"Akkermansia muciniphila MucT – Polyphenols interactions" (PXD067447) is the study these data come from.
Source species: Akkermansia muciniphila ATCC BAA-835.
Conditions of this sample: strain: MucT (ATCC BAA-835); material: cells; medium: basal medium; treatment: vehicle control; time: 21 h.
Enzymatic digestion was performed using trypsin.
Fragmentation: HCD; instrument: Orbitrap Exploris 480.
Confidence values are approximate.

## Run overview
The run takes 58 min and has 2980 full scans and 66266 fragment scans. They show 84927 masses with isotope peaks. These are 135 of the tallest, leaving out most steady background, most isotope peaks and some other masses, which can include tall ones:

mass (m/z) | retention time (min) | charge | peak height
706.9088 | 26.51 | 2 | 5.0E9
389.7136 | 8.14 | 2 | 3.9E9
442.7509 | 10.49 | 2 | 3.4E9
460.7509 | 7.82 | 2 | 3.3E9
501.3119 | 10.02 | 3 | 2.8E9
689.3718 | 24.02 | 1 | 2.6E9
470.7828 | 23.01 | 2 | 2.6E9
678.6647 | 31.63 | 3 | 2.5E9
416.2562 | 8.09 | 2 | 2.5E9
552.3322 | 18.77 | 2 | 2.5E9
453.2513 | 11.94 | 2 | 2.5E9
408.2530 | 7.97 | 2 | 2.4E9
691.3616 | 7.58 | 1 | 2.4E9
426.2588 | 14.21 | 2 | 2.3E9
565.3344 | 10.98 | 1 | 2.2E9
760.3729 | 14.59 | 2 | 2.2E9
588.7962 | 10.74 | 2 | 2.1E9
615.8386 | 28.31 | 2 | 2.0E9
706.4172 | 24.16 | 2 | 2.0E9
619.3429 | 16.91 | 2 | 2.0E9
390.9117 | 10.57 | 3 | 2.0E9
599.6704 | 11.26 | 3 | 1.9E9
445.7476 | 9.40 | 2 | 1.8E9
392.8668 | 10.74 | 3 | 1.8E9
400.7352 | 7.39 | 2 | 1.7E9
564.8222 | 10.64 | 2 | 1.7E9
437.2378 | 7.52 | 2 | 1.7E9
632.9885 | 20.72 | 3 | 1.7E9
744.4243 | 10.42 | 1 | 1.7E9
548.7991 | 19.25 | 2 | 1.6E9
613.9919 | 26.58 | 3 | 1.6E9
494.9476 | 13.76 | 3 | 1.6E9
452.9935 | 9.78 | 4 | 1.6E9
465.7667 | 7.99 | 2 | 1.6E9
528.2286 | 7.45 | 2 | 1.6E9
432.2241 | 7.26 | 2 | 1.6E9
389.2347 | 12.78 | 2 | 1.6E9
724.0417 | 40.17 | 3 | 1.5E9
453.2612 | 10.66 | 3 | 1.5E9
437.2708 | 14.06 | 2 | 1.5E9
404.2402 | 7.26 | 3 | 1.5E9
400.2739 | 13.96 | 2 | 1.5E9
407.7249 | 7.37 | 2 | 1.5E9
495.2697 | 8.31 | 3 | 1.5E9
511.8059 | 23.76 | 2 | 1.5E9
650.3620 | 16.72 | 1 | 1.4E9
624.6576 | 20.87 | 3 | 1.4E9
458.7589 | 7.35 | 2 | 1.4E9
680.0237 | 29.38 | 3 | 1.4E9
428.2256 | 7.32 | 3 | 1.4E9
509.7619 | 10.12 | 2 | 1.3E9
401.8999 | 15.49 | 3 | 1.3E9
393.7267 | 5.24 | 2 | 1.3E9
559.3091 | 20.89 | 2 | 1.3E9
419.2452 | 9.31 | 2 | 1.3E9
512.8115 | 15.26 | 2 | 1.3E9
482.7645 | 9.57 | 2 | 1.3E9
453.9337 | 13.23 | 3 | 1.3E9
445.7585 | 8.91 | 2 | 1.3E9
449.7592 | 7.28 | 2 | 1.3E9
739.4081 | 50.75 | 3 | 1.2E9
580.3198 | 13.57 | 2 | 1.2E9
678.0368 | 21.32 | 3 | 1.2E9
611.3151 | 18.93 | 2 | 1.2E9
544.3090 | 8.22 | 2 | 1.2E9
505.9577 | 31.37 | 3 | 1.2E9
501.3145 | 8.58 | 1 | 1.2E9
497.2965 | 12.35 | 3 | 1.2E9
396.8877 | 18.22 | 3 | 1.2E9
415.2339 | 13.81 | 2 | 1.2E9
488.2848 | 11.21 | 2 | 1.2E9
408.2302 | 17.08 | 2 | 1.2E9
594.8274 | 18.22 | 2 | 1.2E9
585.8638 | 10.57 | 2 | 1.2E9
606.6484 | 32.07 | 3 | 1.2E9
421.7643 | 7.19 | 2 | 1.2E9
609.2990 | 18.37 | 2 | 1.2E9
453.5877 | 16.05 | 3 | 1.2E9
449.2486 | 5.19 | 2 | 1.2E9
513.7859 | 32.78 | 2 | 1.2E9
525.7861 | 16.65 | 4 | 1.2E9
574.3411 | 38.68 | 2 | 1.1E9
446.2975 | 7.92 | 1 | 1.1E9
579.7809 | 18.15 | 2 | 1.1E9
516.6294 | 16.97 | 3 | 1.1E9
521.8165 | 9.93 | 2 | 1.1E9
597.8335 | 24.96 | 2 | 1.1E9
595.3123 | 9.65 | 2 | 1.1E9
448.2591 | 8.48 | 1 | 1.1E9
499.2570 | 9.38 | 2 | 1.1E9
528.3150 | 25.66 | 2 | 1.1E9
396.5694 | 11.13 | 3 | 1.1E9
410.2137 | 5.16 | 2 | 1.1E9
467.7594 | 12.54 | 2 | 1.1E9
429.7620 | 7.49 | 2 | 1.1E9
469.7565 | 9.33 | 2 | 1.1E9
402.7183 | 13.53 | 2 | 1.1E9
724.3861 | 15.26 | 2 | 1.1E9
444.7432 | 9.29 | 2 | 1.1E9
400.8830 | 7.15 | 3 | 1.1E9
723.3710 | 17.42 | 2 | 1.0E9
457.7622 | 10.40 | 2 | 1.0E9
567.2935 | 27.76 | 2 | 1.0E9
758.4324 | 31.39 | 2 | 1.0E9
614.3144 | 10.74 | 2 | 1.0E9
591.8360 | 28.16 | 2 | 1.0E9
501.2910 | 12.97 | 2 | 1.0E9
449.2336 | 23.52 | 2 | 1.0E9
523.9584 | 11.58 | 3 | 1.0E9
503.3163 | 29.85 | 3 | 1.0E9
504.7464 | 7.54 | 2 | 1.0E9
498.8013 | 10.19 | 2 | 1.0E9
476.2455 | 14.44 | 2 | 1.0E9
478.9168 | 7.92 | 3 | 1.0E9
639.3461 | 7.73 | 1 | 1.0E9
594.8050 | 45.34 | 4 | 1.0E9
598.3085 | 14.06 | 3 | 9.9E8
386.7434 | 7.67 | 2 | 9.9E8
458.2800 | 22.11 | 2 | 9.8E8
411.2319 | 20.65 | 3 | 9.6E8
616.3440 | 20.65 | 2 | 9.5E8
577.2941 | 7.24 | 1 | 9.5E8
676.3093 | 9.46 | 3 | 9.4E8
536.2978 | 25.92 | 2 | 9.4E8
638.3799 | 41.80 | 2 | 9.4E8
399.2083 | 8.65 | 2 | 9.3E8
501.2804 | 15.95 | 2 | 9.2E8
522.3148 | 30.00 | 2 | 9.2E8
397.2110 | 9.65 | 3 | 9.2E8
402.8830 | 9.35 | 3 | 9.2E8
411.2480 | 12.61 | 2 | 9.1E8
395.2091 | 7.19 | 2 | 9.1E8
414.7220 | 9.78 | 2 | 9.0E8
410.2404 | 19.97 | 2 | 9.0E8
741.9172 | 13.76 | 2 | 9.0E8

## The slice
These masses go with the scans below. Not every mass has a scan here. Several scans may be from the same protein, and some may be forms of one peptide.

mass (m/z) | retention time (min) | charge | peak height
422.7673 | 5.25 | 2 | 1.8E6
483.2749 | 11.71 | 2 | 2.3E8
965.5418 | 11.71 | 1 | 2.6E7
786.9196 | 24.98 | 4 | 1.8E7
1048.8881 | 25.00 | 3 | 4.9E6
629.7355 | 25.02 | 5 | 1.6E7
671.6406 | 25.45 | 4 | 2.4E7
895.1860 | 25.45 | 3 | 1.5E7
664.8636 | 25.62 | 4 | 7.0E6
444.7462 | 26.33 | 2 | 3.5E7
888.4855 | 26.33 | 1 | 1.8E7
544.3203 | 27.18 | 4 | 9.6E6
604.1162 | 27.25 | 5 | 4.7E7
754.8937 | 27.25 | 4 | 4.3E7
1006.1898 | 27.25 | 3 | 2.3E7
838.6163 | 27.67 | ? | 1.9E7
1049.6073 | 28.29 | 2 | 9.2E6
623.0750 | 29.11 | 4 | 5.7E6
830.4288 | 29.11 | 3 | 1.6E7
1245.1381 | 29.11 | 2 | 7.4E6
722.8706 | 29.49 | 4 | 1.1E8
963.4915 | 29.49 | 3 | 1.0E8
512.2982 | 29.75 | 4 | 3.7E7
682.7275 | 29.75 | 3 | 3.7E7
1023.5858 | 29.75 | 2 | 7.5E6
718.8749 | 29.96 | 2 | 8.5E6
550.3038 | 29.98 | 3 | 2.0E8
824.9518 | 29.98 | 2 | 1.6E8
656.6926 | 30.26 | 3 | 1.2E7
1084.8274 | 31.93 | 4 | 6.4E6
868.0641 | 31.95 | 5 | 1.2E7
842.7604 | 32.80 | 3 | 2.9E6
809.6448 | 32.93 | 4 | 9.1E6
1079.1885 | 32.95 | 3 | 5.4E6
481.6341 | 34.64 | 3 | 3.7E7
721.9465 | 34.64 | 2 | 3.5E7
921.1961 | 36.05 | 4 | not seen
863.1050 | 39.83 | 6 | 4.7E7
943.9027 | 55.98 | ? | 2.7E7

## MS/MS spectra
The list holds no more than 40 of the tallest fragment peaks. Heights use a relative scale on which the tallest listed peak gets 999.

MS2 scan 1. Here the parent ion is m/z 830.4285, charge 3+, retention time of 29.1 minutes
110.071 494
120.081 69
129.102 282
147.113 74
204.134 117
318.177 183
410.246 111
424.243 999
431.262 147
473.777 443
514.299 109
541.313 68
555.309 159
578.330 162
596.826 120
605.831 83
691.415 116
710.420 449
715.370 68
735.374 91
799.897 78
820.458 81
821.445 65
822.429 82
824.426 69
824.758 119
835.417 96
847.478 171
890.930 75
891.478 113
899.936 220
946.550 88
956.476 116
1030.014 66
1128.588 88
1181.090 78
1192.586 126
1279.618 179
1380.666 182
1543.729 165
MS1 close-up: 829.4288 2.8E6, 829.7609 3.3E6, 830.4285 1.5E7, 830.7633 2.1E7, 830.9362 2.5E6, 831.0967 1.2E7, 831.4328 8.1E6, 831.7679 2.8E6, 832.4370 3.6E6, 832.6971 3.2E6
Ion assignments: 110.07 imm. H | 120.08 imm. F | 129.10 y1-H2O | 147.11 y1 | 204.13 y2 | 318.18 y3 | 424.24 b8 2+ | 431.26 y4 | 473.78 b9 2+ | 514.30 b5 | 555.31 b10 2+ | 578.33 y5 | 596.83 b11-H2O 2+ | 605.83 b11 2+ | 691.42 y6 | 710.42 b7 | 735.37 b14 2+ | 799.90 b15 2+ | 820.46 y7 | 824.43 p-H2O 3+ | 824.76 p-NH3 3+ | 835.42 b16 2+ | 847.48 b8 | 890.93 b17-H2O 2+ | 899.94 b17 2+ | 946.55 b9 | 956.48 b18 2+ | 1030.01 b19 2+ | 1181.09 y22 2+ | 1192.59 y11 | 1279.62 y12 | 1380.67 y13 | 1543.73 y14
Proposed peptide: KGQVTPVHVYTSGDEAELFLNGK, 99%
From: Glycoside hydrolase family 2 sugar binding (Amuc_0290, B2UMS6)

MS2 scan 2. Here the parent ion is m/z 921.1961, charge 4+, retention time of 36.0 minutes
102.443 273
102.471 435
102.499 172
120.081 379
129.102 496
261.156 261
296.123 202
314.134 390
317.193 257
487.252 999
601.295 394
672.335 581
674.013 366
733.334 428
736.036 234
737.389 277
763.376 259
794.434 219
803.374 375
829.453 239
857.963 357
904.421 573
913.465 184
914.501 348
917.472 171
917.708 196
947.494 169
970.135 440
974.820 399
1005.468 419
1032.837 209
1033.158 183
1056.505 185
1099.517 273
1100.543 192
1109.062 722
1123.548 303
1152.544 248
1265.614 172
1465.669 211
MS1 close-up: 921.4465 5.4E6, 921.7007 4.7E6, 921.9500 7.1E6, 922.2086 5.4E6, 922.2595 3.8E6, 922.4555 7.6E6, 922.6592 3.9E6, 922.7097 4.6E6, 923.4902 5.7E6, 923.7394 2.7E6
Ion assignments: 120.08 imm. F | 129.10 y1-H2O | 261.16 y2 | 296.12 DPT-H2O internal | 314.13 DPT internal | 487.25 y4 | 601.30 y5 | 672.34 y6 | 733.33 y13 2+ | 737.39 b14 2+ | 803.37 y7 | 829.45 b16 2+ | 857.96 b17 2+ | 904.42 y8 | 914.50 b18 2+ | 1005.47 y9 | 1100.54 b22-NH3 2+ | 1109.06 b22 2+ | 1152.54 y10 | 1265.61 b25 2+ | 1465.67 y13
Proposed peptide: SKNQLTFKVSGPADIAGICNGDPTDFTTMANPENK, 90%
From: Glycoside hydrolase family 2 sugar binding (Amuc_0290, B2UMS6)

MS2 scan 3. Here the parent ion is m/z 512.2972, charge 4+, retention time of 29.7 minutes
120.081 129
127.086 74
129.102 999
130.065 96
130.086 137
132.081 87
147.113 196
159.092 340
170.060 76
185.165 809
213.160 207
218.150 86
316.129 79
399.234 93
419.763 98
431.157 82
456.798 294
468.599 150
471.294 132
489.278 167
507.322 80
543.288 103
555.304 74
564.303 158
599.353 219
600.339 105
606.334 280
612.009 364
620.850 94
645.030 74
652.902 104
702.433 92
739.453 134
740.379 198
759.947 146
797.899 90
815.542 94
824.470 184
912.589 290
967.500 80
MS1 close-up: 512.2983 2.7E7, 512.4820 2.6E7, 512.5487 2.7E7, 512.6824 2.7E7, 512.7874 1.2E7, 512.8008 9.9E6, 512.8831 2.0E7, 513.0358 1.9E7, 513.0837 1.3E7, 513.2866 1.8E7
Ion assignments: 129.10 y1-H2O | 130.09 y1-NH3 | 147.11 y1 | 159.09 imm. W | 185.17 a2 | 213.16 b2 | 218.15 y2 | 316.13 WE internal | 431.16 WED internal | 456.80 y9 2+ | 507.32 y10 2+ | 612.01 y16 3+ | 645.03 y17 3+ | 652.90 y12 2+ | 702.43 y13 2+ | 759.95 y14 2+ | 815.54 y8 | 824.47 y15 2+ | 912.59 y9
Proposed peptide: LVWEDVKYTPGTLKVVAK, 99%
From: Glycoside hydrolase family 2 sugar binding (Amuc_0290, B2UMS6)

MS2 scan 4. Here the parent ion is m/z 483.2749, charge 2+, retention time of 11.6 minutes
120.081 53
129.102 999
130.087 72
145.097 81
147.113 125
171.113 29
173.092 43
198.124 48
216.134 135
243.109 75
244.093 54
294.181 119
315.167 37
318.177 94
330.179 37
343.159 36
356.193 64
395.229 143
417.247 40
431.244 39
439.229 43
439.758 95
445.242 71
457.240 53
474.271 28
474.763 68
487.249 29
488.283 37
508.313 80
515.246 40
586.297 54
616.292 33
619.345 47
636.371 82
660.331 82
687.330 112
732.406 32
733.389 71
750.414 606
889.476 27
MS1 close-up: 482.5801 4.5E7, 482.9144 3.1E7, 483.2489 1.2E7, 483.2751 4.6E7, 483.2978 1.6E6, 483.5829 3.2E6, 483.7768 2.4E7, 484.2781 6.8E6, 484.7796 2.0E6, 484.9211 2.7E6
Ion assignments: 120.08 imm. F | 129.10 y1-H2O | 130.09 y1-NH3 | 147.11 y1 | 198.12 b2-H2O | 216.13 b2 | 243.11 NQ internal | 294.18 y2 | 330.18 b3 | 356.19 NQL internal | 395.23 y3 | 431.24 y7-NH3 2+ | 439.76 y7 2+ | 457.24 NQLT internal | 474.27 p-H2O 2+ | 474.76 p-NH3 2+ | 508.31 y4 | 619.35 y5-NH3 | 636.37 y5 | 732.41 y6-H2O | 733.39 y6-NH3 | 750.41 y6
Proposed peptide: SKNQLTFK, 99%
From: Glycoside hydrolase family 2 sugar binding (Amuc_0290, B2UMS6)

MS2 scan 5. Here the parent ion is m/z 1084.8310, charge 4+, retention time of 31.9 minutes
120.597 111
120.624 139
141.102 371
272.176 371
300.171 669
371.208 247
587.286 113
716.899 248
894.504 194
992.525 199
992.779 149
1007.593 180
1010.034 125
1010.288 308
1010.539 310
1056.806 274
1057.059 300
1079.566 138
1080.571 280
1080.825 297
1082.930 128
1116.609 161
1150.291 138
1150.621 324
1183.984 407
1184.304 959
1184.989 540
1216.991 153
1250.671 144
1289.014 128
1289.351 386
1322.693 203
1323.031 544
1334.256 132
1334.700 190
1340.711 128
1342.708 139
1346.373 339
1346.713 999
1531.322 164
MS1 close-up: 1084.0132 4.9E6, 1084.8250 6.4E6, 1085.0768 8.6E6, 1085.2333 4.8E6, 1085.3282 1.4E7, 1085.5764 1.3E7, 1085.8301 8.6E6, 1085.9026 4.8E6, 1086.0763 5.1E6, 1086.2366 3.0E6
Ion assignments: 272.18 a2 | 300.17 b2 | 371.21 b3 | 587.29 b5 | 894.50 y8 | 1007.59 y9 | 1010.03 y38 4+ | 1010.29 y38 4+ 13C | 1010.54 y38 4+ 13C2 | 1080.57 p-NH3 4+ | 1080.83 p-NH3 4+ 13C | 1082.93 y30 3+ | 1116.61 y31 3+ | 1150.29 y32 3+ | 1150.62 y32 3+ 13C | 1183.98 y33 3+ | 1216.99 y34 3+ | 1250.67 y35 3+ | 1289.01 y36 3+ | 1289.35 y36 3+ 13C | 1322.69 y37 3+ | 1323.03 y37 3+ 13C | 1342.71 y12 | 1346.37 y38 3+ | 1346.71 y24-NH3 2+ | 1531.32 y28 2+
Proposed peptide: IWATDTVTTTGKPAALTLKPDRNEIKGDGYDLSYVTVAVR, 90%
From: Glycoside hydrolase family 2 sugar binding (Amuc_0290, B2UMS6)

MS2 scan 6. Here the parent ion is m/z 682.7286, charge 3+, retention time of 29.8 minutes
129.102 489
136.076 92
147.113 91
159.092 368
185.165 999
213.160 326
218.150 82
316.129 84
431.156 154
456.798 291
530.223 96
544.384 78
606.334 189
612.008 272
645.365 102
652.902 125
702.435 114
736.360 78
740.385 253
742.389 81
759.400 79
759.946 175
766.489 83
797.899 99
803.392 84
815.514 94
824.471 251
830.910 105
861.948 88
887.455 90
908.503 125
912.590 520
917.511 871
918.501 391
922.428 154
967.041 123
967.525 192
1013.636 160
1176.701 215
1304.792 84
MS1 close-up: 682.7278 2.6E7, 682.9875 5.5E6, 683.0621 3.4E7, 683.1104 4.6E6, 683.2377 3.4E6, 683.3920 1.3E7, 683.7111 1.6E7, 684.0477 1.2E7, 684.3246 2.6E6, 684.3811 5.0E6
Same neutral mass as scan 3, at another charge and at about the same time. Shared peaks include that scan's y2, y9, y9 2+, y12 2+, y13 2+, y14 2+, y15 2+ and y16 3+.
Ion assignments: 129.10 y1-H2O | 136.08 imm. Y | 147.11 y1 | 159.09 imm. W | 185.17 a2 | 213.16 b2 | 218.15 y2 | 316.13 WE internal | 431.16 WED internal | 456.80 y9 2+ | 530.22 VWED internal | 544.38 y5 | 612.01 y16 3+ | 652.90 y12 2+ | 702.44 y13 2+ | 759.95 y14 2+ | 824.47 y15 2+ | 908.50 y16-H2O 2+ | 912.59 y9 | 917.51 y16 2+ | 967.04 y17 2+ | 1013.64 y10 | 1176.70 y11 | 1304.79 y12
Proposed peptide: LVWEDVKYTPGTLKVVAK, 99%
From: Glycoside hydrolase family 2 sugar binding (Amuc_0290, B2UMS6)

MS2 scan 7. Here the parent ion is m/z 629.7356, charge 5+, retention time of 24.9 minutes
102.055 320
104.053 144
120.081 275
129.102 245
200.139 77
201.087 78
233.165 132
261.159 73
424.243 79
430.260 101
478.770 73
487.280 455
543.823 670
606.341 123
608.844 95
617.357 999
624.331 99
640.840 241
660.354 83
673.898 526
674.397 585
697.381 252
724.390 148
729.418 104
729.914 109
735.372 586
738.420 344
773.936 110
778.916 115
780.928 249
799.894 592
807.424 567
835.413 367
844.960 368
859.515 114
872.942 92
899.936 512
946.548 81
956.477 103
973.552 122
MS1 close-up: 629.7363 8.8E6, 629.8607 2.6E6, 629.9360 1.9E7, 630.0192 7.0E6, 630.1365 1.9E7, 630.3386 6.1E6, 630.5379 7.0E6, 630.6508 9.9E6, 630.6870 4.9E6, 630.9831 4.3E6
Relative to scan 1, the neutral mass is about 655.38 Da heavier. Recurring here: that scan's b8 2+, b9, b14 2+, b15 2+, b16 2+, b17 2+ and b18 2+. Moved by the same mass: that scan's y2 to 859.52 (y8 here), y3 to 973.55 (y9 here).
Ion assignments: 102.06 imm. E | 120.08 imm. F | 129.10 y1-H2O | 201.09 EA internal | 233.17 LF-CO internal | 261.16 LF internal | 424.24 b8 2+ | 430.26 y8 2+ | 478.77 y9-NH3 2+ | 487.28 y9 2+ | 543.82 y10 2+ | 608.84 y11-NH3 2+ | 617.36 y11 2+ | 640.84 b12-NH3 2+ | 673.90 y12 2+ | 674.40 y6 | 729.42 y13-H2O 2+ | 729.91 y13-NH3 2+ | 735.37 b14 2+ | 738.42 y13 2+ | 773.94 y14 2+ | 799.89 b15 2+ | 835.41 b16 2+ | 859.52 y8 | 899.94 b17 2+ | 946.55 b9 | 956.48 b18 2+ | 973.55 y9
Proposed peptide: KGQVTPVHVYTSGDEAELFLNGKSQGVRK, 90%
From: Glycoside hydrolase family 2 sugar binding (Amuc_0290, B2UMS6)

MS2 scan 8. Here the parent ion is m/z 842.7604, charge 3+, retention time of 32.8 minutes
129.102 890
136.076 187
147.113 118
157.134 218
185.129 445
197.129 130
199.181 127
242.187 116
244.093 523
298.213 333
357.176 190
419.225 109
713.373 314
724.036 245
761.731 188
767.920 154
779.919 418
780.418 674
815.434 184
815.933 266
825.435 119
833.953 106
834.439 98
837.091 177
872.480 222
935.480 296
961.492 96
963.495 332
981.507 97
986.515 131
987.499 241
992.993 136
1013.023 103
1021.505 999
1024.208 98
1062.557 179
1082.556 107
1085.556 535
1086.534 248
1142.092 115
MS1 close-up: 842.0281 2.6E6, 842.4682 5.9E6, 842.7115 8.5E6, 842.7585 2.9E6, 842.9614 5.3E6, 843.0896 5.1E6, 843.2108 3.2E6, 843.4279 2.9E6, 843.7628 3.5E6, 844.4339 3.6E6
Ion assignments: 136.08 imm. Y | 244.09 b2 | 357.18 b3 | 724.04 y20 3+ | 761.73 y21 3+ | 767.92 y14 2+ | 825.44 y15 2+ | 837.09 p-NH3 3+ | 872.48 y8 | 935.48 y17 2+ | 992.99 y18 2+ | 1021.51 y19 2+ | 1085.56 y20 2+ | 1142.09 y21 2+
Proposed peptide: NEIKGDGYDLSYVTVAVRDAQGR, 90%
From: Glycoside hydrolase family 2 sugar binding (Amuc_0290, B2UMS6)

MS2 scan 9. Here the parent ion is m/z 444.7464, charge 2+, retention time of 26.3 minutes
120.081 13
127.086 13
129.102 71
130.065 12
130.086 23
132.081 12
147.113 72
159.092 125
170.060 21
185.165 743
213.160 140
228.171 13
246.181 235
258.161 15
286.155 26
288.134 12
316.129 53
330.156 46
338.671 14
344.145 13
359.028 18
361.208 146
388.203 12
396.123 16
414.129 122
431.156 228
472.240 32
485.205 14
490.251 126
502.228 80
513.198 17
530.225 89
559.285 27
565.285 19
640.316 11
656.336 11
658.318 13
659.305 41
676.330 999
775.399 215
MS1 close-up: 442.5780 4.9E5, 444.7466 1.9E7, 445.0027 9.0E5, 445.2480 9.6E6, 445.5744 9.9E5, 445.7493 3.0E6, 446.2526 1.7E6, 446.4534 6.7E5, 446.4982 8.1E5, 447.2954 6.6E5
Compared with scan 6, this peptide measures about 1157.69 Da lighter. Shared peaks include that scan's b2 and y1. Shifted by that mass, divided by the ion's charge: that scan's y16 2+ to 338.67 (y5 2+ here), y17 2+ to 388.20 (y6 2+ here).
Ion assignments: 129.10 y1-H2O | 130.09 y1-NH3 | 147.11 y1 | 159.09 imm. W | 185.17 a2 | 213.16 b2 | 228.17 y2-H2O | 246.18 y2 | 258.16 VW-CO internal | 286.16 VW internal | 288.13 WE-CO internal | 316.13 WE internal | 330.16 y5-NH3 2+ | 338.67 y5 2+ | 344.15 EDV internal | 361.21 y3 | 388.20 y6 2+ | 431.16 WED internal | 472.24 y4-H2O | 490.25 y4 | 530.23 VWED internal | 658.32 y5-H2O | 659.31 y5-NH3 | 676.33 y5 | 775.40 y6
Proposed peptide: LVWEDVK, 99%
From: Glycoside hydrolase family 2 sugar binding (Amuc_0290, B2UMS6)

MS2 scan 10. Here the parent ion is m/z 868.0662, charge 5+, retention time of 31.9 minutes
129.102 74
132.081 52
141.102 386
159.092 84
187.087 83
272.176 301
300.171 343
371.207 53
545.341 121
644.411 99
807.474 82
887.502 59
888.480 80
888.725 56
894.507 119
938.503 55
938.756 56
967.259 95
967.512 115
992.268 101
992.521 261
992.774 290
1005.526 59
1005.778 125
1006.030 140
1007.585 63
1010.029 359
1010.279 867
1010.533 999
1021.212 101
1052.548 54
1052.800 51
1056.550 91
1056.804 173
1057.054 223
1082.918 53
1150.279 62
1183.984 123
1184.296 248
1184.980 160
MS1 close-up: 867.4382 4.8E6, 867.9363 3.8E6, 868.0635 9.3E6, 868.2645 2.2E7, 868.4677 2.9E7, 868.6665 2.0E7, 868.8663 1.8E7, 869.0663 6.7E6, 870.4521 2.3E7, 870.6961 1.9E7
The same neutral mass as scan 5, in a different charge state and at about the same time. Recurring here: scan 5's b2, b3, y8, y9, y30 3+, y32 3+ and y33 3+.
Ion assignments: 159.09 imm. W | 272.18 a2 | 300.17 b2 | 371.21 b3 | 545.34 y5 | 644.41 y6 | 807.47 y7 | 894.51 y8 | 1007.59 y9 | 1021.21 y28 3+ | 1082.92 y30 3+ | 1150.28 y32 3+ | 1183.98 y33 3+
Proposed peptide: IWATDTVTTTGKPAALTLKPDRNEIKGDGYDLSYVTVAVR, 90%
From: Glycoside hydrolase family 2 sugar binding (Amuc_0290, B2UMS6)

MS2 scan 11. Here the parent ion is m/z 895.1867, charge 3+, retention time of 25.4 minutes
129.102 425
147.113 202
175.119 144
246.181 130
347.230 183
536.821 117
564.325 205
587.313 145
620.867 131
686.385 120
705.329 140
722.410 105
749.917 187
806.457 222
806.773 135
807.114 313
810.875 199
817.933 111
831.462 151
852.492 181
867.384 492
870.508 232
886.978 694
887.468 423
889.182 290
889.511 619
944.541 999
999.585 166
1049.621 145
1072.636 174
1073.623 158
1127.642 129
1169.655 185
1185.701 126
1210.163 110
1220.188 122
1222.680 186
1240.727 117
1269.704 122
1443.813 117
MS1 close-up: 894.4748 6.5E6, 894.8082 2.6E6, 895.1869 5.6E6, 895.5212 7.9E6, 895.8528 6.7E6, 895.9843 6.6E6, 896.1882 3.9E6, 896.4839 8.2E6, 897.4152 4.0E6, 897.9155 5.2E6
Ion assignments: 129.10 y1-H2O | 147.11 y1 | 246.18 y2 | 347.23 y3 | 536.82 y10 2+ | 564.33 b11 2+ | 587.31 b6 | 620.87 b12 2+ | 686.39 b7 | 722.41 y14 2+ | 749.92 b15 2+ | 806.46 b16 2+ | 870.51 b17 2+ | 889.18 p-H2O 3+ | 889.51 p-NH3 3+ | 944.54 y9 | 999.59 y19 2+ | 1072.64 y10 | 1127.64 b11 | 1240.73 b12 | 1269.70 y25-NH3 2+ | 1443.81 y14
Proposed peptide: KGESGKVTLQVISNGLKPAQTTVTVK, 90%
From: Glycoside hydrolase family 2 sugar binding (Amuc_0290, B2UMS6)

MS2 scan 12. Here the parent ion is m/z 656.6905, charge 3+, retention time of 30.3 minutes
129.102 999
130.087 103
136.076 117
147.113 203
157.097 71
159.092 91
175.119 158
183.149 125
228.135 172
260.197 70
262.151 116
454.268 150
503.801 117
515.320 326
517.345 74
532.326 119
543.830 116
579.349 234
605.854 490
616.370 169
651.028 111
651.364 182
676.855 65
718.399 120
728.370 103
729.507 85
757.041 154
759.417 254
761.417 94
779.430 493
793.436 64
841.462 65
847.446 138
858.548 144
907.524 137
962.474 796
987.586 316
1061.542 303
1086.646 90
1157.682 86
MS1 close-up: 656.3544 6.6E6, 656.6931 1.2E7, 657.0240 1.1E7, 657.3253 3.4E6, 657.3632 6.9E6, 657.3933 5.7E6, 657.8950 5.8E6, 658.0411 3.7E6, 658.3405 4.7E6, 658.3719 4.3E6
Ion assignments: 129.10 y1-H2O | 130.09 y1-NH3 | 136.08 imm. Y | 147.11 y1 | 159.09 imm. W | 260.20 y2 | 454.27 y8 2+ | 503.80 y9 2+ | 515.32 y5 | 532.33 b4 | 616.37 y6 | 676.86 b10 2+ | 718.40 b5 | 761.42 y7-H2O | 779.43 y7 | 847.45 b6 | 907.52 y8 | 962.47 b7 | 1061.54 b8
Proposed peptide: YRLVWEDVKYTPGTLK, 99%
From: Glycoside hydrolase family 2 sugar binding (Amuc_0290, B2UMS6)
Probably co-isolated: GVAVEEIVKLTR, charge 2, m/z 657.39; its peaks: 157.10 b2 | 175.12 y1 | 228.14 b3 | 517.35 y4 | 987.59 y8 | 1086.65 y9 | 1157.68 y10

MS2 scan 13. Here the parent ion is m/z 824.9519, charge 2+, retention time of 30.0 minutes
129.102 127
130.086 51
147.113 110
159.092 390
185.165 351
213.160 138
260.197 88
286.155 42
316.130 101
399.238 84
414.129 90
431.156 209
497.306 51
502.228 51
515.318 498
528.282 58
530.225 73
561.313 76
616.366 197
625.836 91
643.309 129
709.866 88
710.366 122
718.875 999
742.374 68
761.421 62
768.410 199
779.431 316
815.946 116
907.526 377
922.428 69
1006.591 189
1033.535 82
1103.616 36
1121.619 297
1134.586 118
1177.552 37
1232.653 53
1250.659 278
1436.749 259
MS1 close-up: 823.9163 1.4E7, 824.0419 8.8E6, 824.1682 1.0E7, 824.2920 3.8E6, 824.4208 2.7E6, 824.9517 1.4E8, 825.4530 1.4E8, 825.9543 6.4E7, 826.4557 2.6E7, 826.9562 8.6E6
Relative to scan 12, this peptide measures about 319.16 Da lighter. The peaks in common include that scan's y1, y2, y5, y6, y7 and y8. Shifted by that mass: that scan's b4 to 213.16 (b2 here), b5 to 399.24 (b3 here), b6 to 528.28 (b4 here), b7 to 643.31 (b5 here), b8 to 742.37 (b6 here).
Ion assignments: 129.10 y1-H2O | 130.09 y1-NH3 | 147.11 y1 | 159.09 imm. W | 185.17 a2 | 213.16 b2 | 260.20 y2 | 286.16 VW internal | 316.13 WE internal | 399.24 b3 | 431.16 WED internal | 497.31 y5-H2O | 515.32 y5 | 528.28 b4 | 530.23 VWED internal | 561.31 y10 2+ | 616.37 y6 | 625.84 y11 2+ | 643.31 b5 | 709.87 y12-H2O 2+ | 710.37 y12-NH3 2+ | 718.88 y12 2+ | 742.37 b6 | 761.42 y7-H2O | 768.41 y13 2+ | 779.43 y7 | 815.95 p-H2O 2+ | 907.53 y8 | 1006.59 y9 | 1033.54 b8 | 1103.62 y10-H2O | 1121.62 y10 | 1134.59 b9 | 1232.65 y11-H2O | 1250.66 y11 | 1436.75 y12
Proposed peptide: LVWEDVKYTPGTLK, 99%
From: Glycoside hydrolase family 2 sugar binding (Amuc_0290, B2UMS6)

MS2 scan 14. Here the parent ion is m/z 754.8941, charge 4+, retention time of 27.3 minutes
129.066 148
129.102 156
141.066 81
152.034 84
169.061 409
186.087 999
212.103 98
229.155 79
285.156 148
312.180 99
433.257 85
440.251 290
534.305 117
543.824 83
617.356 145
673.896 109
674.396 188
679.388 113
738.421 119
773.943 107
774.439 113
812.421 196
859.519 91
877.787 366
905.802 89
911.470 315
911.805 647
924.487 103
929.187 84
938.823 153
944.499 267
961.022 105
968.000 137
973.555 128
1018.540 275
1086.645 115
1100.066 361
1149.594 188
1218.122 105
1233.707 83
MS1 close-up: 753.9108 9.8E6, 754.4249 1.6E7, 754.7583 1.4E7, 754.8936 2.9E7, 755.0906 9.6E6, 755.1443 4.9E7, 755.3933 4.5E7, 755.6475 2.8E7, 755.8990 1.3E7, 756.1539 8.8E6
Against scan 7, this peptide measures about 128.09 Da lighter. The peaks in common include that scan's y6, y8, y9, y10 2+, y11 2+, y12 2+, y13 2+ and y14 2+.
Ion assignments: 129.10 y1-H2O | 169.06 b2-NH3 | 186.09 b2 | 285.16 b3 | 433.26 PVHV internal | 543.82 y10 2+ | 617.36 y11 2+ | 673.90 y12 2+ | 674.40 y6 | 738.42 y13 2+ | 773.94 y14 2+ | 774.44 y14 2+ 13C | 812.42 y22 3+ | 859.52 y8 | 877.79 y24 3+ | 911.47 y25 3+ | 911.81 y25 3+ 13C | 924.49 y17 2+ | 944.50 y26 3+ | 968.00 y18 2+ | 973.56 y9 | 1018.54 y19 2+ | 1086.65 y10 | 1100.07 y20 2+ | 1149.59 y21 2+ | 1218.12 y22 2+ | 1233.71 y11
Proposed peptide: GQVTPVHVYTSGDEAELFLNGKSQGVRK, 99%
From: Glycoside hydrolase family 2 sugar binding (Amuc_0290, B2UMS6)

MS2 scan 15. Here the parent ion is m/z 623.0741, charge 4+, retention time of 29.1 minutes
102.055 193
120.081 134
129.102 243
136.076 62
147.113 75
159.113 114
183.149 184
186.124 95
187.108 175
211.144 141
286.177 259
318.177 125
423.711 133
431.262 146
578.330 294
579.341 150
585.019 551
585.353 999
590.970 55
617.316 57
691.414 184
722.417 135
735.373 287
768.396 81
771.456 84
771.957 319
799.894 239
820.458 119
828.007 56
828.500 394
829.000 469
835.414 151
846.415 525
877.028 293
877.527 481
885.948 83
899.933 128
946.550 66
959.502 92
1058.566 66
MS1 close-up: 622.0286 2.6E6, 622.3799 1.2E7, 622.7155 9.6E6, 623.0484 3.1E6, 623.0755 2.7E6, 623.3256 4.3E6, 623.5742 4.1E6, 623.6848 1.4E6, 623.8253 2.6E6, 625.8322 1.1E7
Same neutral mass as scan 1, at another charge and at about the same time. Recurring here: scan 1's b16 2+, b17 2+, y1, y3, y4, y5, y6 and y7.
Ion assignments: 102.06 imm. E | 120.08 imm. F | 129.10 y1-H2O | 136.08 imm. Y | 147.11 y1 | 186.12 b2 | 187.11 y2-NH3 | 318.18 y3 | 431.26 y4 | 578.33 y5 | 691.41 y6 | 735.37 b14 2+ | 799.89 b15 2+ | 820.46 y7 | 835.41 b16 2+ | 899.93 b17 2+ | 946.55 b9
Proposed peptide: KGQVTPVHVYTSGDEAELFLNGK, 90%
From: Glycoside hydrolase family 2 sugar binding (Amuc_0290, B2UMS6)
Probably co-isolated: SVVLPDNMTIR, charge 2, m/z 622.84; its peaks: 286.18 b3 | 846.42 y7 | 959.50 y8 | 1058.57 y9

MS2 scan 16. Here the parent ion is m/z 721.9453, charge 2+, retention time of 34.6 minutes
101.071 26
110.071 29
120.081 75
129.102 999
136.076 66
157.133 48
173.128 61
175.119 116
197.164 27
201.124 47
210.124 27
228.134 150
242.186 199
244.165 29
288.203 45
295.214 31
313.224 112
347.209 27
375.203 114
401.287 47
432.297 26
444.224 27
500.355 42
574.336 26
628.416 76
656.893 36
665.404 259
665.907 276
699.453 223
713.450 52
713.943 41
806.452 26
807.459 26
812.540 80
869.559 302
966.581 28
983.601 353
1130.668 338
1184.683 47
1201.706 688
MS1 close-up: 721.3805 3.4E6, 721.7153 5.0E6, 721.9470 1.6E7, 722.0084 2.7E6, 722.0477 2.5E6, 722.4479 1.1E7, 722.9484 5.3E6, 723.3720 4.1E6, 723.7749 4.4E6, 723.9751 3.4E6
Ion assignments: 101.07 imm. Q | 120.08 imm. F | 175.12 y1 | 228.13 QV internal | 242.19 b2 | 288.20 y2 | 295.21 b3-H2O | 313.22 b3 | 347.21 KAF internal | 401.29 y3 | 500.36 y4 | 574.34 b5 | 628.42 y5 | 656.89 y12-NH3 2+ | 665.40 y12 2+ | 665.91 y12 2+ 13C | 699.45 y6 | 812.54 y7 | 869.56 y8 | 966.58 y9-NH3 | 983.60 y9 | 1130.67 y10 | 1184.68 y11-NH3 | 1201.71 y11
Proposed peptide: IKAFNGLAQVILR, 99%
From: Glycoside hydrolase family 2 sugar binding (Amuc_0290, B2UMS6)

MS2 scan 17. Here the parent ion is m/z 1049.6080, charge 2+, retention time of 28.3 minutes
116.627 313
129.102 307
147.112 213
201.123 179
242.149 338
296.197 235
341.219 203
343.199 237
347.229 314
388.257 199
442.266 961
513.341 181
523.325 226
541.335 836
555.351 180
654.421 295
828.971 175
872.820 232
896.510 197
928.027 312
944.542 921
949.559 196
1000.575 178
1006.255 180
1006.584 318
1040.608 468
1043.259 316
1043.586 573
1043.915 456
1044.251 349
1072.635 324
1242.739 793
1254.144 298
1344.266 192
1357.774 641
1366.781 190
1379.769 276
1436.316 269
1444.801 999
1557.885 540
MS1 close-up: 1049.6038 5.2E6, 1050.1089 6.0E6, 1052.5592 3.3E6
Compared with scan 11, the neutral mass is about 585.34 Da lighter. Recurring here: that scan's y1, y3, y9 and y10.
Ion assignments: 129.10 y1-H2O | 147.11 y1 | 201.12 b2 | 242.15 LQ internal | 296.20 b3-H2O | 341.22 LQV internal | 343.20 TLQ internal | 347.23 y3 | 442.27 b4 | 513.34 a5 | 523.33 b5-H2O | 541.34 b5 | 654.42 b6 | 944.54 y9 | 949.56 y18 2+ | 1040.61 p-H2O 2+ | 1072.64 y10 | 1242.74 y12 | 1357.77 y13 | 1444.80 y14 | 1557.89 y15
Proposed peptide: VTLQVISN(+0.98)GLKPAQTTVTVK, 99%
From: Glycoside hydrolase family 2 sugar binding (Amuc_0290, B2UMS6)

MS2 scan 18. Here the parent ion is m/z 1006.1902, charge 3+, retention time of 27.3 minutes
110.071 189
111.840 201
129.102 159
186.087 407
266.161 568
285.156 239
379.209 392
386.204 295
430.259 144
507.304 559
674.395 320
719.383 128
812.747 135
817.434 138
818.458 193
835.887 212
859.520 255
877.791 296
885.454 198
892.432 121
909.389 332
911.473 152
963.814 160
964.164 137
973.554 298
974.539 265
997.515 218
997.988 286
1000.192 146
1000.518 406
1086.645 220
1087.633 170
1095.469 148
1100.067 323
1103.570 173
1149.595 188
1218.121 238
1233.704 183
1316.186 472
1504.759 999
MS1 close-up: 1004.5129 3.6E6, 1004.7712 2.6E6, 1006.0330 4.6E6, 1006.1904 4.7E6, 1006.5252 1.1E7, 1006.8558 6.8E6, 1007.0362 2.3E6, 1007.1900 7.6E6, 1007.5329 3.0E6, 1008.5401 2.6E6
Same neutral mass as scan 14, in a different charge state and at about the same time. Shared peaks include scan 14's y8, y9, y10, y11, y20 2+, y21 2+, y22 2+ and y25 3+.
Ion assignments: 110.07 imm. H | 129.10 y1-H2O | 186.09 b2 | 285.16 b3 | 386.20 b4 | 430.26 y8 2+ | 674.40 y6 | 719.38 b7 | 818.46 b8 | 835.89 b16 2+ | 859.52 y8 | 892.43 b17 2+ | 911.47 y25 3+ | 973.55 y9 | 1000.19 p-H2O 3+ | 1000.52 p-NH3 3+ | 1086.65 y10 | 1100.07 y20 2+ | 1149.60 y21 2+ | 1218.12 y22 2+ | 1233.70 y11 | 1316.19 y24 2+
Proposed peptide: GQVTPVHVYTSGDEAELFLNGKSQGVRK, 90%
From: Glycoside hydrolase family 2 sugar binding (Amuc_0290, B2UMS6)

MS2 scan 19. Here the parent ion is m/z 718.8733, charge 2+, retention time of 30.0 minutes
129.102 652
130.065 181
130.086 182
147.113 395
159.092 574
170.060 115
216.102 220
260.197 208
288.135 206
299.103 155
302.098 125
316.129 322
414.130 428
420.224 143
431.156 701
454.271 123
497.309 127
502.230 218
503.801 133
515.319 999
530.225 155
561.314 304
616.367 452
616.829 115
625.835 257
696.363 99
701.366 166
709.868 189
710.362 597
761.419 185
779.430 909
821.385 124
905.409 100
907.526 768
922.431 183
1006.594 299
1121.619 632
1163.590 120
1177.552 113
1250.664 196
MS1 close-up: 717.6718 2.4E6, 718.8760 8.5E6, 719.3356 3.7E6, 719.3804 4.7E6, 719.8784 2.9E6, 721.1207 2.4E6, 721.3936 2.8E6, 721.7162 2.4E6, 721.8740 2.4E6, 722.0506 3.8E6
Compared with scan 13, the neutral mass is about 212.16 Da lighter. The two peak together, so the shorter may have broken off the longer in the ion source. The peaks in common include scan 13's y6, y7, y8, y9, y10, y10 2+, y11 and y11 2+. Moved by the same mass: scan 13's b4 to 316.13 (b2 here), b5 to 431.16 (b3 here), b6 to 530.23 (b4 here), b8 to 821.39 (b6 here), b9 to 922.43 (b7 here).
Ion assignments: 129.10 y1-H2O | 130.09 y1-NH3 | 147.11 y1 | 159.09 imm. W | 260.20 y2 | 288.14 a2 | 316.13 b2 | 431.16 b3 | 454.27 y8 2+ | 497.31 y5-H2O | 502.23 a4 | 503.80 y9 2+ | 515.32 y5 | 530.23 b4 | 561.31 y10 2+ | 616.37 y6 | 616.83 y11-H2O 2+ | 625.84 y11 2+ | 709.87 p-H2O 2+ | 710.36 p-NH3 2+ | 761.42 y7-H2O | 779.43 y7 | 821.39 b6 | 905.41 b7-NH3 | 907.53 y8 | 922.43 b7 | 1006.59 y9 | 1121.62 y10 | 1177.55 b10 | 1250.66 y11
Proposed peptide: WEDVKYTPGTLK, 99%
From: Glycoside hydrolase family 2 sugar binding (Amuc_0290, B2UMS6)

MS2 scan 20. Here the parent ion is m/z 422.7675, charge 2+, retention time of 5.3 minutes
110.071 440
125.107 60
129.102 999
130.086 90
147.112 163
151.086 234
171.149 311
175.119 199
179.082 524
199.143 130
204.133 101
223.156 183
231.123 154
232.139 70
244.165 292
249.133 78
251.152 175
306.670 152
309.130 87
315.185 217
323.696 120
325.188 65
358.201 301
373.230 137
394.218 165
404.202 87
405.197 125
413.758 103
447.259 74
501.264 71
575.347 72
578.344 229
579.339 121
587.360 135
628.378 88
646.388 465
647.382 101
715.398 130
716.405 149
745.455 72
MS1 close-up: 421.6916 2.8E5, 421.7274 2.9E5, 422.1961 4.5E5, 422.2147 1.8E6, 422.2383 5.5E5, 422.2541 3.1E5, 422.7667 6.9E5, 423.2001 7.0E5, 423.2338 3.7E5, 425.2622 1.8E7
Ion assignments: 129.10 y1-H2O | 130.09 y1-NH3 | 147.11 y1 | 171.15 a2 | 199.14 b2 | 204.13 y2 | 315.19 y6-NH3 2+ | 323.70 y6 2+ | 373.23 y7 2+ | 413.76 p-H2O 2+ | 447.26 y4 | 575.35 y5 | 628.38 y6-H2O | 646.39 y6 | 745.46 y7
Proposed peptide: VVAKKDGK, 99%
From: Glycoside hydrolase family 2 sugar binding (Amuc_0290, B2UMS6)

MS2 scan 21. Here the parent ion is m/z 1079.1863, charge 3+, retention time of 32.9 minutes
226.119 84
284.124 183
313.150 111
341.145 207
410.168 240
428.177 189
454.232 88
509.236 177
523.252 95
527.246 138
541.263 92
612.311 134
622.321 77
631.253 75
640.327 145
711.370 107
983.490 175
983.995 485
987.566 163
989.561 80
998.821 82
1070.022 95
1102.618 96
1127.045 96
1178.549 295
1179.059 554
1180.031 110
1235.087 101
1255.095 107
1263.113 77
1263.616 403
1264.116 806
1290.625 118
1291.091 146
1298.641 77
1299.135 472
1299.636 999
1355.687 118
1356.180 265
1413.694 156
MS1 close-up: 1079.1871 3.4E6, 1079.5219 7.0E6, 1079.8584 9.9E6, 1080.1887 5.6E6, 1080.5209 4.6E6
Ion assignments: 226.12 b3-H2O | 509.24 b6-H2O | 527.25 b6 | 622.32 b7-H2O | 640.33 b7 | 711.37 b8 | 983.49 y17 2+ | 987.57 y8 | 1263.11 y23 2+
Proposed peptide: VSGPADIAGICNGDPTDFTTMANPENKKIMK, 60%
From: Glycoside hydrolase family 2 sugar binding (Amuc_0290, B2UMS6), if the peptide is right

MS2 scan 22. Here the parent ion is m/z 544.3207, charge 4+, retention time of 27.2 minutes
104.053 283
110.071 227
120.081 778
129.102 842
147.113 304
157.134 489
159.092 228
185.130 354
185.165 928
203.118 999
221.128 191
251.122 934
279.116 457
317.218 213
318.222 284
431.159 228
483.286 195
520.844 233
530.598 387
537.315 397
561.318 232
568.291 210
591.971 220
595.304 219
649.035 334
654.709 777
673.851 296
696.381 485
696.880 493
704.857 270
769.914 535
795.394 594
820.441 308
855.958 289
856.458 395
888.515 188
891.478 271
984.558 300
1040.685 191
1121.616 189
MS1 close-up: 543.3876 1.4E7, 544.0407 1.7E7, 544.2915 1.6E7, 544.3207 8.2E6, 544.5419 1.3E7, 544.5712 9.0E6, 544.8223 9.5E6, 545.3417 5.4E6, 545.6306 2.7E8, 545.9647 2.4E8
Compared with scan 6, this peptide measures about 128.09 Da heavier. The peaks in common include that scan's y1. Shifted by that mass, divided by the ion's charge: that scan's y9 to 1040.69 (y10 here), y9 2+ to 520.84 (y10 2+ here), y15 2+ to 888.52 (y16 2+ here), y16 3+ to 654.71 (y17 3+ here).
Ion assignments: 129.10 y1-H2O | 147.11 y1 | 159.09 imm. W | 185.17 a2 | 431.16 WED internal | 520.84 y10 2+ | 654.71 y17 3+ | 888.52 y16 2+ | 1040.69 y10
Proposed peptide: LVWEDVKYTPGTLKVVAKK, 60%
From: Glycoside hydrolase family 2 sugar binding (Amuc_0290, B2UMS6), if the peptide is right

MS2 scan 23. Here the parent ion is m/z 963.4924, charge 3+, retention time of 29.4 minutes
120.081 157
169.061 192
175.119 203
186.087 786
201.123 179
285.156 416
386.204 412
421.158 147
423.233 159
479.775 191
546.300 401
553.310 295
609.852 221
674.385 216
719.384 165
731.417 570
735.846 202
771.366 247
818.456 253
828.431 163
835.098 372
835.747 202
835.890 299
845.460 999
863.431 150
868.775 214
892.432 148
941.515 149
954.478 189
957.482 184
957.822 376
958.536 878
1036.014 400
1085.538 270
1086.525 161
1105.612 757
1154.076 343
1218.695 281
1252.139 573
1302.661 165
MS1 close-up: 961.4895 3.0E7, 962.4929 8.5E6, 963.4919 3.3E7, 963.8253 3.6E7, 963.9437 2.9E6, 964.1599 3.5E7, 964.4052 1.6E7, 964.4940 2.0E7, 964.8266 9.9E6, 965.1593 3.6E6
Compared with scan 14, the neutral mass is about 128.09 Da lighter. Shared peaks include scan 14's b2 and b3. Moved by the same mass, divided by the ion's charge: scan 14's y6 to 546.30 (y5 here), y8 to 731.42 (y7 here), y9 to 845.46 (y8 here), y10 to 958.54 (y9 here), y10 2+ to 479.78 (y9 2+ here).
Ion assignments: 120.08 imm. F | 169.06 b2-NH3 | 175.12 y1 | 186.09 b2 | 201.12 VT internal | 285.16 b3 | 386.20 b4 | 423.23 y8 2+ | 479.78 y9 2+ | 546.30 y5 | 553.31 y10 2+ | 609.85 y11 2+ | 719.38 b7 | 731.42 y7 | 735.85 b14 2+ | 771.37 b15 2+ | 818.46 b8 | 828.43 y8-NH3 | 835.89 b16 2+ | 845.46 y8 | 868.78 y24 3+ | 892.43 b17 2+ | 941.52 y9-NH3 | 954.48 y18 2+ | 957.48 p-H2O 3+ | 957.82 p-NH3 3+ | 958.54 y9 | 1036.01 y19 2+ | 1085.54 y20 2+ | 1105.61 y10 | 1154.08 y21 2+ | 1218.70 y11 | 1252.14 y23 2+ | 1302.66 y24 2+
Proposed peptide: GQVTPVHVYTSGDEAELFLNGKSQGVR, 99%
From: Glycoside hydrolase family 2 sugar binding (Amuc_0290, B2UMS6)

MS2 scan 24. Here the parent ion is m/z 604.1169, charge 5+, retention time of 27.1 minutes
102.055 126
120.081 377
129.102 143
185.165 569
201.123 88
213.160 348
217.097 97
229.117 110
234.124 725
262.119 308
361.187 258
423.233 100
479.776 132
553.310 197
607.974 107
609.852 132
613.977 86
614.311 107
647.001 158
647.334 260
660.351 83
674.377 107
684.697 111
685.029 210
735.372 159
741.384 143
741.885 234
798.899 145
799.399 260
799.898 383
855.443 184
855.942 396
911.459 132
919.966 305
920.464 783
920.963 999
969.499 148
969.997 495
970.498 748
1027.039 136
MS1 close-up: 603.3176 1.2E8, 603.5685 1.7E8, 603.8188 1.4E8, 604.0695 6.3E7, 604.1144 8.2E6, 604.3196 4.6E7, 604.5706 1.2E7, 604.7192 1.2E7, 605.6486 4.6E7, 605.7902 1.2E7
Compared with scan 23, this peptide measures about 128.09 Da heavier. Recurring here: that scan's y8 2+, y9 2+, y10 2+ and y11 2+. Moved by the same mass, divided by the ion's charge: that scan's b14 2+ to 799.90 (b15 2+ here).
Ion assignments: 102.06 imm. E | 120.08 imm. F | 423.23 y8 2+ | 479.78 y9 2+ | 553.31 y10 2+ | 609.85 y11 2+ | 674.38 y12 2+ | 735.37 b14 2+ | 799.90 b15 2+
Proposed peptide: KGQVTPVHVYTSGDEAELFLNGKSQGVR, 90%
From: Glycoside hydrolase family 2 sugar binding (Amuc_0290, B2UMS6)

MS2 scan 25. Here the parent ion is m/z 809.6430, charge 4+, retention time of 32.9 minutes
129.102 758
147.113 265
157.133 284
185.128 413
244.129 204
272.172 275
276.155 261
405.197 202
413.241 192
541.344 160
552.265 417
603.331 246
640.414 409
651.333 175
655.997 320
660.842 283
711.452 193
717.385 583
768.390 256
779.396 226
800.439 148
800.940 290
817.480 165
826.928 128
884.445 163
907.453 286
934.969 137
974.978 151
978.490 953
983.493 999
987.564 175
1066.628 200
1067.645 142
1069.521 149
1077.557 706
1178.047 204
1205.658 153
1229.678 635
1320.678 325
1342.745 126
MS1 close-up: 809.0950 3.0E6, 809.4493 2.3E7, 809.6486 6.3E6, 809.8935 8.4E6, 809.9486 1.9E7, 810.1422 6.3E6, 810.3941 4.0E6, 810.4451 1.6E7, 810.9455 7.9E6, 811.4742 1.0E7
Ion assignments: 129.10 y1-H2O | 147.11 y1 | 244.13 b3 | 656.00 y17 3+ | 768.39 b9 | 826.93 y14 2+ | 884.45 y15 2+ | 934.97 y16 2+ | 974.98 y17-NH3 2+ | 983.49 y17 2+ | 987.56 y8 | 1069.52 y19 2+ | 1178.05 y21 2+
Proposed peptide: VSGPADIAGICNGDPTDFTTMANPENKKIMK, 90%
From: Glycoside hydrolase family 2 sugar binding (Amuc_0290, B2UMS6)
Probably co-isolated: AIIDKVAQQVFEEK, charge 2, m/z 809.45; its peaks: 185.13 b2 | 276.16 y2 | 405.20 y3 | 413.24 b4 | 552.27 y4 | 651.33 y5 | 779.40 y6 | 907.45 y7 | 978.49 y8 | 1066.63 b10 | 1077.56 y9 | 1205.66 y10 | 1320.68 y11 | 1342.75 b12

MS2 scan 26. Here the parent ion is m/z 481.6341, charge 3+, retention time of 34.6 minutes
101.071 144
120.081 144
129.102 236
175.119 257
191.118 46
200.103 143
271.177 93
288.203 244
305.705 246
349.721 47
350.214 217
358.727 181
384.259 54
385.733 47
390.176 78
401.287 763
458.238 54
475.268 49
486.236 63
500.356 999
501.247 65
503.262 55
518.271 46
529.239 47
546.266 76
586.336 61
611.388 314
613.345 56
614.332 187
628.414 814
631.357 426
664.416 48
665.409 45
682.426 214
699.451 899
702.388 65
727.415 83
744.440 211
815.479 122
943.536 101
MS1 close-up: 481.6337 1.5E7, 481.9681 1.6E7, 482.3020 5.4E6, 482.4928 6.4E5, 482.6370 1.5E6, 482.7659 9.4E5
Same neutral mass as scan 16, at another charge and at about the same time. Recurring here: scan 16's y1, y2, y3, y4, y5, y6 and y12 2+.
Ion assignments: 101.07 imm. Q | 120.08 imm. F | 175.12 y1 | 200.10 AQ internal | 271.18 y2-NH3 | 288.20 y2 | 384.26 y3-NH3 | 390.18 AFNG internal | 401.29 y3 | 500.36 y4 | 611.39 y5-NH3 | 613.35 b6-H2O | 614.33 b6-NH3 | 628.41 y5 | 631.36 b6 | 665.41 y12 2+ | 682.43 y6-NH3 | 699.45 y6 | 727.42 b7-NH3 | 744.44 b7 | 815.48 b8 | 943.54 b9
Proposed peptide: IKAFNGLAQVILR, 99%
From: Glycoside hydrolase family 2 sugar binding (Amuc_0290, B2UMS6)

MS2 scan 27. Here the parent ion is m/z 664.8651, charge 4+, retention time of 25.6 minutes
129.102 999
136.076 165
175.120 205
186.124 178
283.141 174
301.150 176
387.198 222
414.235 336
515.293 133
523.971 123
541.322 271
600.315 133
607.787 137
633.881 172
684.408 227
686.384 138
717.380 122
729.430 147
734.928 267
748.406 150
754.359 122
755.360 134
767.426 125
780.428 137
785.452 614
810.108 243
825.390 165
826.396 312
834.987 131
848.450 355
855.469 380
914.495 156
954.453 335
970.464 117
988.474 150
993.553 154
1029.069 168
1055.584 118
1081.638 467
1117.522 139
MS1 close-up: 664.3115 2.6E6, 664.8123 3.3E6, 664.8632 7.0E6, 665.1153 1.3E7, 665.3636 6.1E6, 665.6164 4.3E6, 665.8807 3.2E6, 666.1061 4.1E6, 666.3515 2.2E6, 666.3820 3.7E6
Ion assignments: 175.12 y1 | 186.12 GK internal | 283.14 b3-H2O | 301.15 b3 | 387.20 y3 | 414.24 b4 | 515.29 y4 | 523.97 y15 3+ | 541.32 y10 2+ | 600.32 b5 | 633.88 y12 2+ | 684.41 y13 2+ | 686.38 y20 3+ | 729.43 y6 | 734.93 y14 2+ | 748.41 y21 3+ | 785.45 y15 2+ | 834.99 y16 2+ | 970.46 b9-H2O | 988.47 b9 | 993.55 y19 2+ | 1029.07 y20 2+ | 1081.64 y10
Proposed peptide: DGKIWATDTVTTTGKPAALTLKPDR, 99%
From: Glycoside hydrolase family 2 sugar binding (Amuc_0290, B2UMS6)

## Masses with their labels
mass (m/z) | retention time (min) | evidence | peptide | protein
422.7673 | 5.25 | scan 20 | VVAKKDGK | Glycoside hydrolase family 2 sugar binding (B2UMS6)
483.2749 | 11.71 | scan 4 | SKNQLTFK | Glycoside hydrolase family 2 sugar binding (B2UMS6)
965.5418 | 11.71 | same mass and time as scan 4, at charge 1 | SKNQLTFK | Glycoside hydrolase family 2 sugar binding (B2UMS6)
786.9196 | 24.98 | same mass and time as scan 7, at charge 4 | KGQVTPVHVYTSGDEAELFLNGKSQGVRK | Glycoside hydrolase family 2 sugar binding (B2UMS6)
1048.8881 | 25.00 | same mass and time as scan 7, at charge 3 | KGQVTPVHVYTSGDEAELFLNGKSQGVRK | Glycoside hydrolase family 2 sugar binding (B2UMS6)
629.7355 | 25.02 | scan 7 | KGQVTPVHVYTSGDEAELFLNGKSQGVRK | Glycoside hydrolase family 2 sugar binding (B2UMS6)
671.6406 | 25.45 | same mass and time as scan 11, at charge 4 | KGESGKVTLQVISNGLKPAQTTVTVK | Glycoside hydrolase family 2 sugar binding (B2UMS6)
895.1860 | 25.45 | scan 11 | KGESGKVTLQVISNGLKPAQTTVTVK | Glycoside hydrolase family 2 sugar binding (B2UMS6)
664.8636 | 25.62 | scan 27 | DGKIWATDTVTTTGKPAALTLKPDR | Glycoside hydrolase family 2 sugar binding (B2UMS6)
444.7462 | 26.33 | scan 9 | LVWEDVK | Glycoside hydrolase family 2 sugar binding (B2UMS6)
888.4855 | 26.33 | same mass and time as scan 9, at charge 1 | LVWEDVK | Glycoside hydrolase family 2 sugar binding (B2UMS6)
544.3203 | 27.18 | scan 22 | LVWEDVKYTPGTLKVVAKK (uncertain) | Glycoside hydrolase family 2 sugar binding (B2UMS6), if the peptide is right
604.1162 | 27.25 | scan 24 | KGQVTPVHVYTSGDEAELFLNGKSQGVR | Glycoside hydrolase family 2 sugar binding (B2UMS6)
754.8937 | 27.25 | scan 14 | GQVTPVHVYTSGDEAELFLNGKSQGVRK | Glycoside hydrolase family 2 sugar binding (B2UMS6)
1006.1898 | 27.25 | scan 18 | GQVTPVHVYTSGDEAELFLNGKSQGVRK | Glycoside hydrolase family 2 sugar binding (B2UMS6)
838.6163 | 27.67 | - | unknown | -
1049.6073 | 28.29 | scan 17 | VTLQVISN(+0.98)GLKPAQTTVTVK | Glycoside hydrolase family 2 sugar binding (B2UMS6)
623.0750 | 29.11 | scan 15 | KGQVTPVHVYTSGDEAELFLNGK | Glycoside hydrolase family 2 sugar binding (B2UMS6)
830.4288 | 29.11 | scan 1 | KGQVTPVHVYTSGDEAELFLNGK | Glycoside hydrolase family 2 sugar binding (B2UMS6)
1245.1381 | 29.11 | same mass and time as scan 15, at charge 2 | KGQVTPVHVYTSGDEAELFLNGK | Glycoside hydrolase family 2 sugar binding (B2UMS6)
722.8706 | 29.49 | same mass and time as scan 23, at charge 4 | GQVTPVHVYTSGDEAELFLNGKSQGVR | Glycoside hydrolase family 2 sugar binding (B2UMS6)
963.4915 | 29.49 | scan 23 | GQVTPVHVYTSGDEAELFLNGKSQGVR | Glycoside hydrolase family 2 sugar binding (B2UMS6)
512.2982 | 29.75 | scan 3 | LVWEDVKYTPGTLKVVAK | Glycoside hydrolase family 2 sugar binding (B2UMS6)
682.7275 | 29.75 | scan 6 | LVWEDVKYTPGTLKVVAK | Glycoside hydrolase family 2 sugar binding (B2UMS6)
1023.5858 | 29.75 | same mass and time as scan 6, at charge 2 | LVWEDVKYTPGTLKVVAK | Glycoside hydrolase family 2 sugar binding (B2UMS6)
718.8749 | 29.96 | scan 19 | WEDVKYTPGTLK | Glycoside hydrolase family 2 sugar binding (B2UMS6)
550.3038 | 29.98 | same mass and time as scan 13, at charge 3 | LVWEDVKYTPGTLK | Glycoside hydrolase family 2 sugar binding (B2UMS6)
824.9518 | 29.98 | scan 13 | LVWEDVKYTPGTLK | Glycoside hydrolase family 2 sugar binding (B2UMS6)
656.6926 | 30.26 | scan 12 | YRLVWEDVKYTPGTLK | Glycoside hydrolase family 2 sugar binding (B2UMS6)
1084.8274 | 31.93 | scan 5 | IWATDTVTTTGKPAALTLKPDRNEIKGDGYDLSYVTVAVR | Glycoside hydrolase family 2 sugar binding (B2UMS6)
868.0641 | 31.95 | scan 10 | IWATDTVTTTGKPAALTLKPDRNEIKGDGYDLSYVTVAVR | Glycoside hydrolase family 2 sugar binding (B2UMS6)
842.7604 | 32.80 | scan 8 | NEIKGDGYDLSYVTVAVRDAQGR | Glycoside hydrolase family 2 sugar binding (B2UMS6)
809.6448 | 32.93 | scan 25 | VSGPADIAGICNGDPTDFTTMANPENKKIMK | Glycoside hydrolase family 2 sugar binding (B2UMS6)
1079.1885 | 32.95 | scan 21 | VSGPADIAGICNGDPTDFTTMANPENKKIMK (uncertain) | Glycoside hydrolase family 2 sugar binding (B2UMS6), if the peptide is right
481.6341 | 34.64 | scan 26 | IKAFNGLAQVILR | Glycoside hydrolase family 2 sugar binding (B2UMS6)
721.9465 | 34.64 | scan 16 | IKAFNGLAQVILR | Glycoside hydrolase family 2 sugar binding (B2UMS6)
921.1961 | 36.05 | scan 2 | SKNQLTFKVSGPADIAGICNGDPTDFTTMANPENK | Glycoside hydrolase family 2 sugar binding (B2UMS6)
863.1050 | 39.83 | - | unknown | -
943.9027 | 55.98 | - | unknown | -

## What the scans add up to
- Scans 1, 2, 3, 4, 5, 6, 7, 8, 9, 10, 11, 12, 13, 14, 15, 16, 17, 18, 19, 20, 23, 24, 25, 26 and 27: 20 peptides of Glycoside hydrolase family 2 sugar binding (Amuc_0290, B2UMS6). These scans cover residues 797-825, 834-902, 907-958 and 961-986 of its 986 residues. Scans 21 and 22 may belong here too.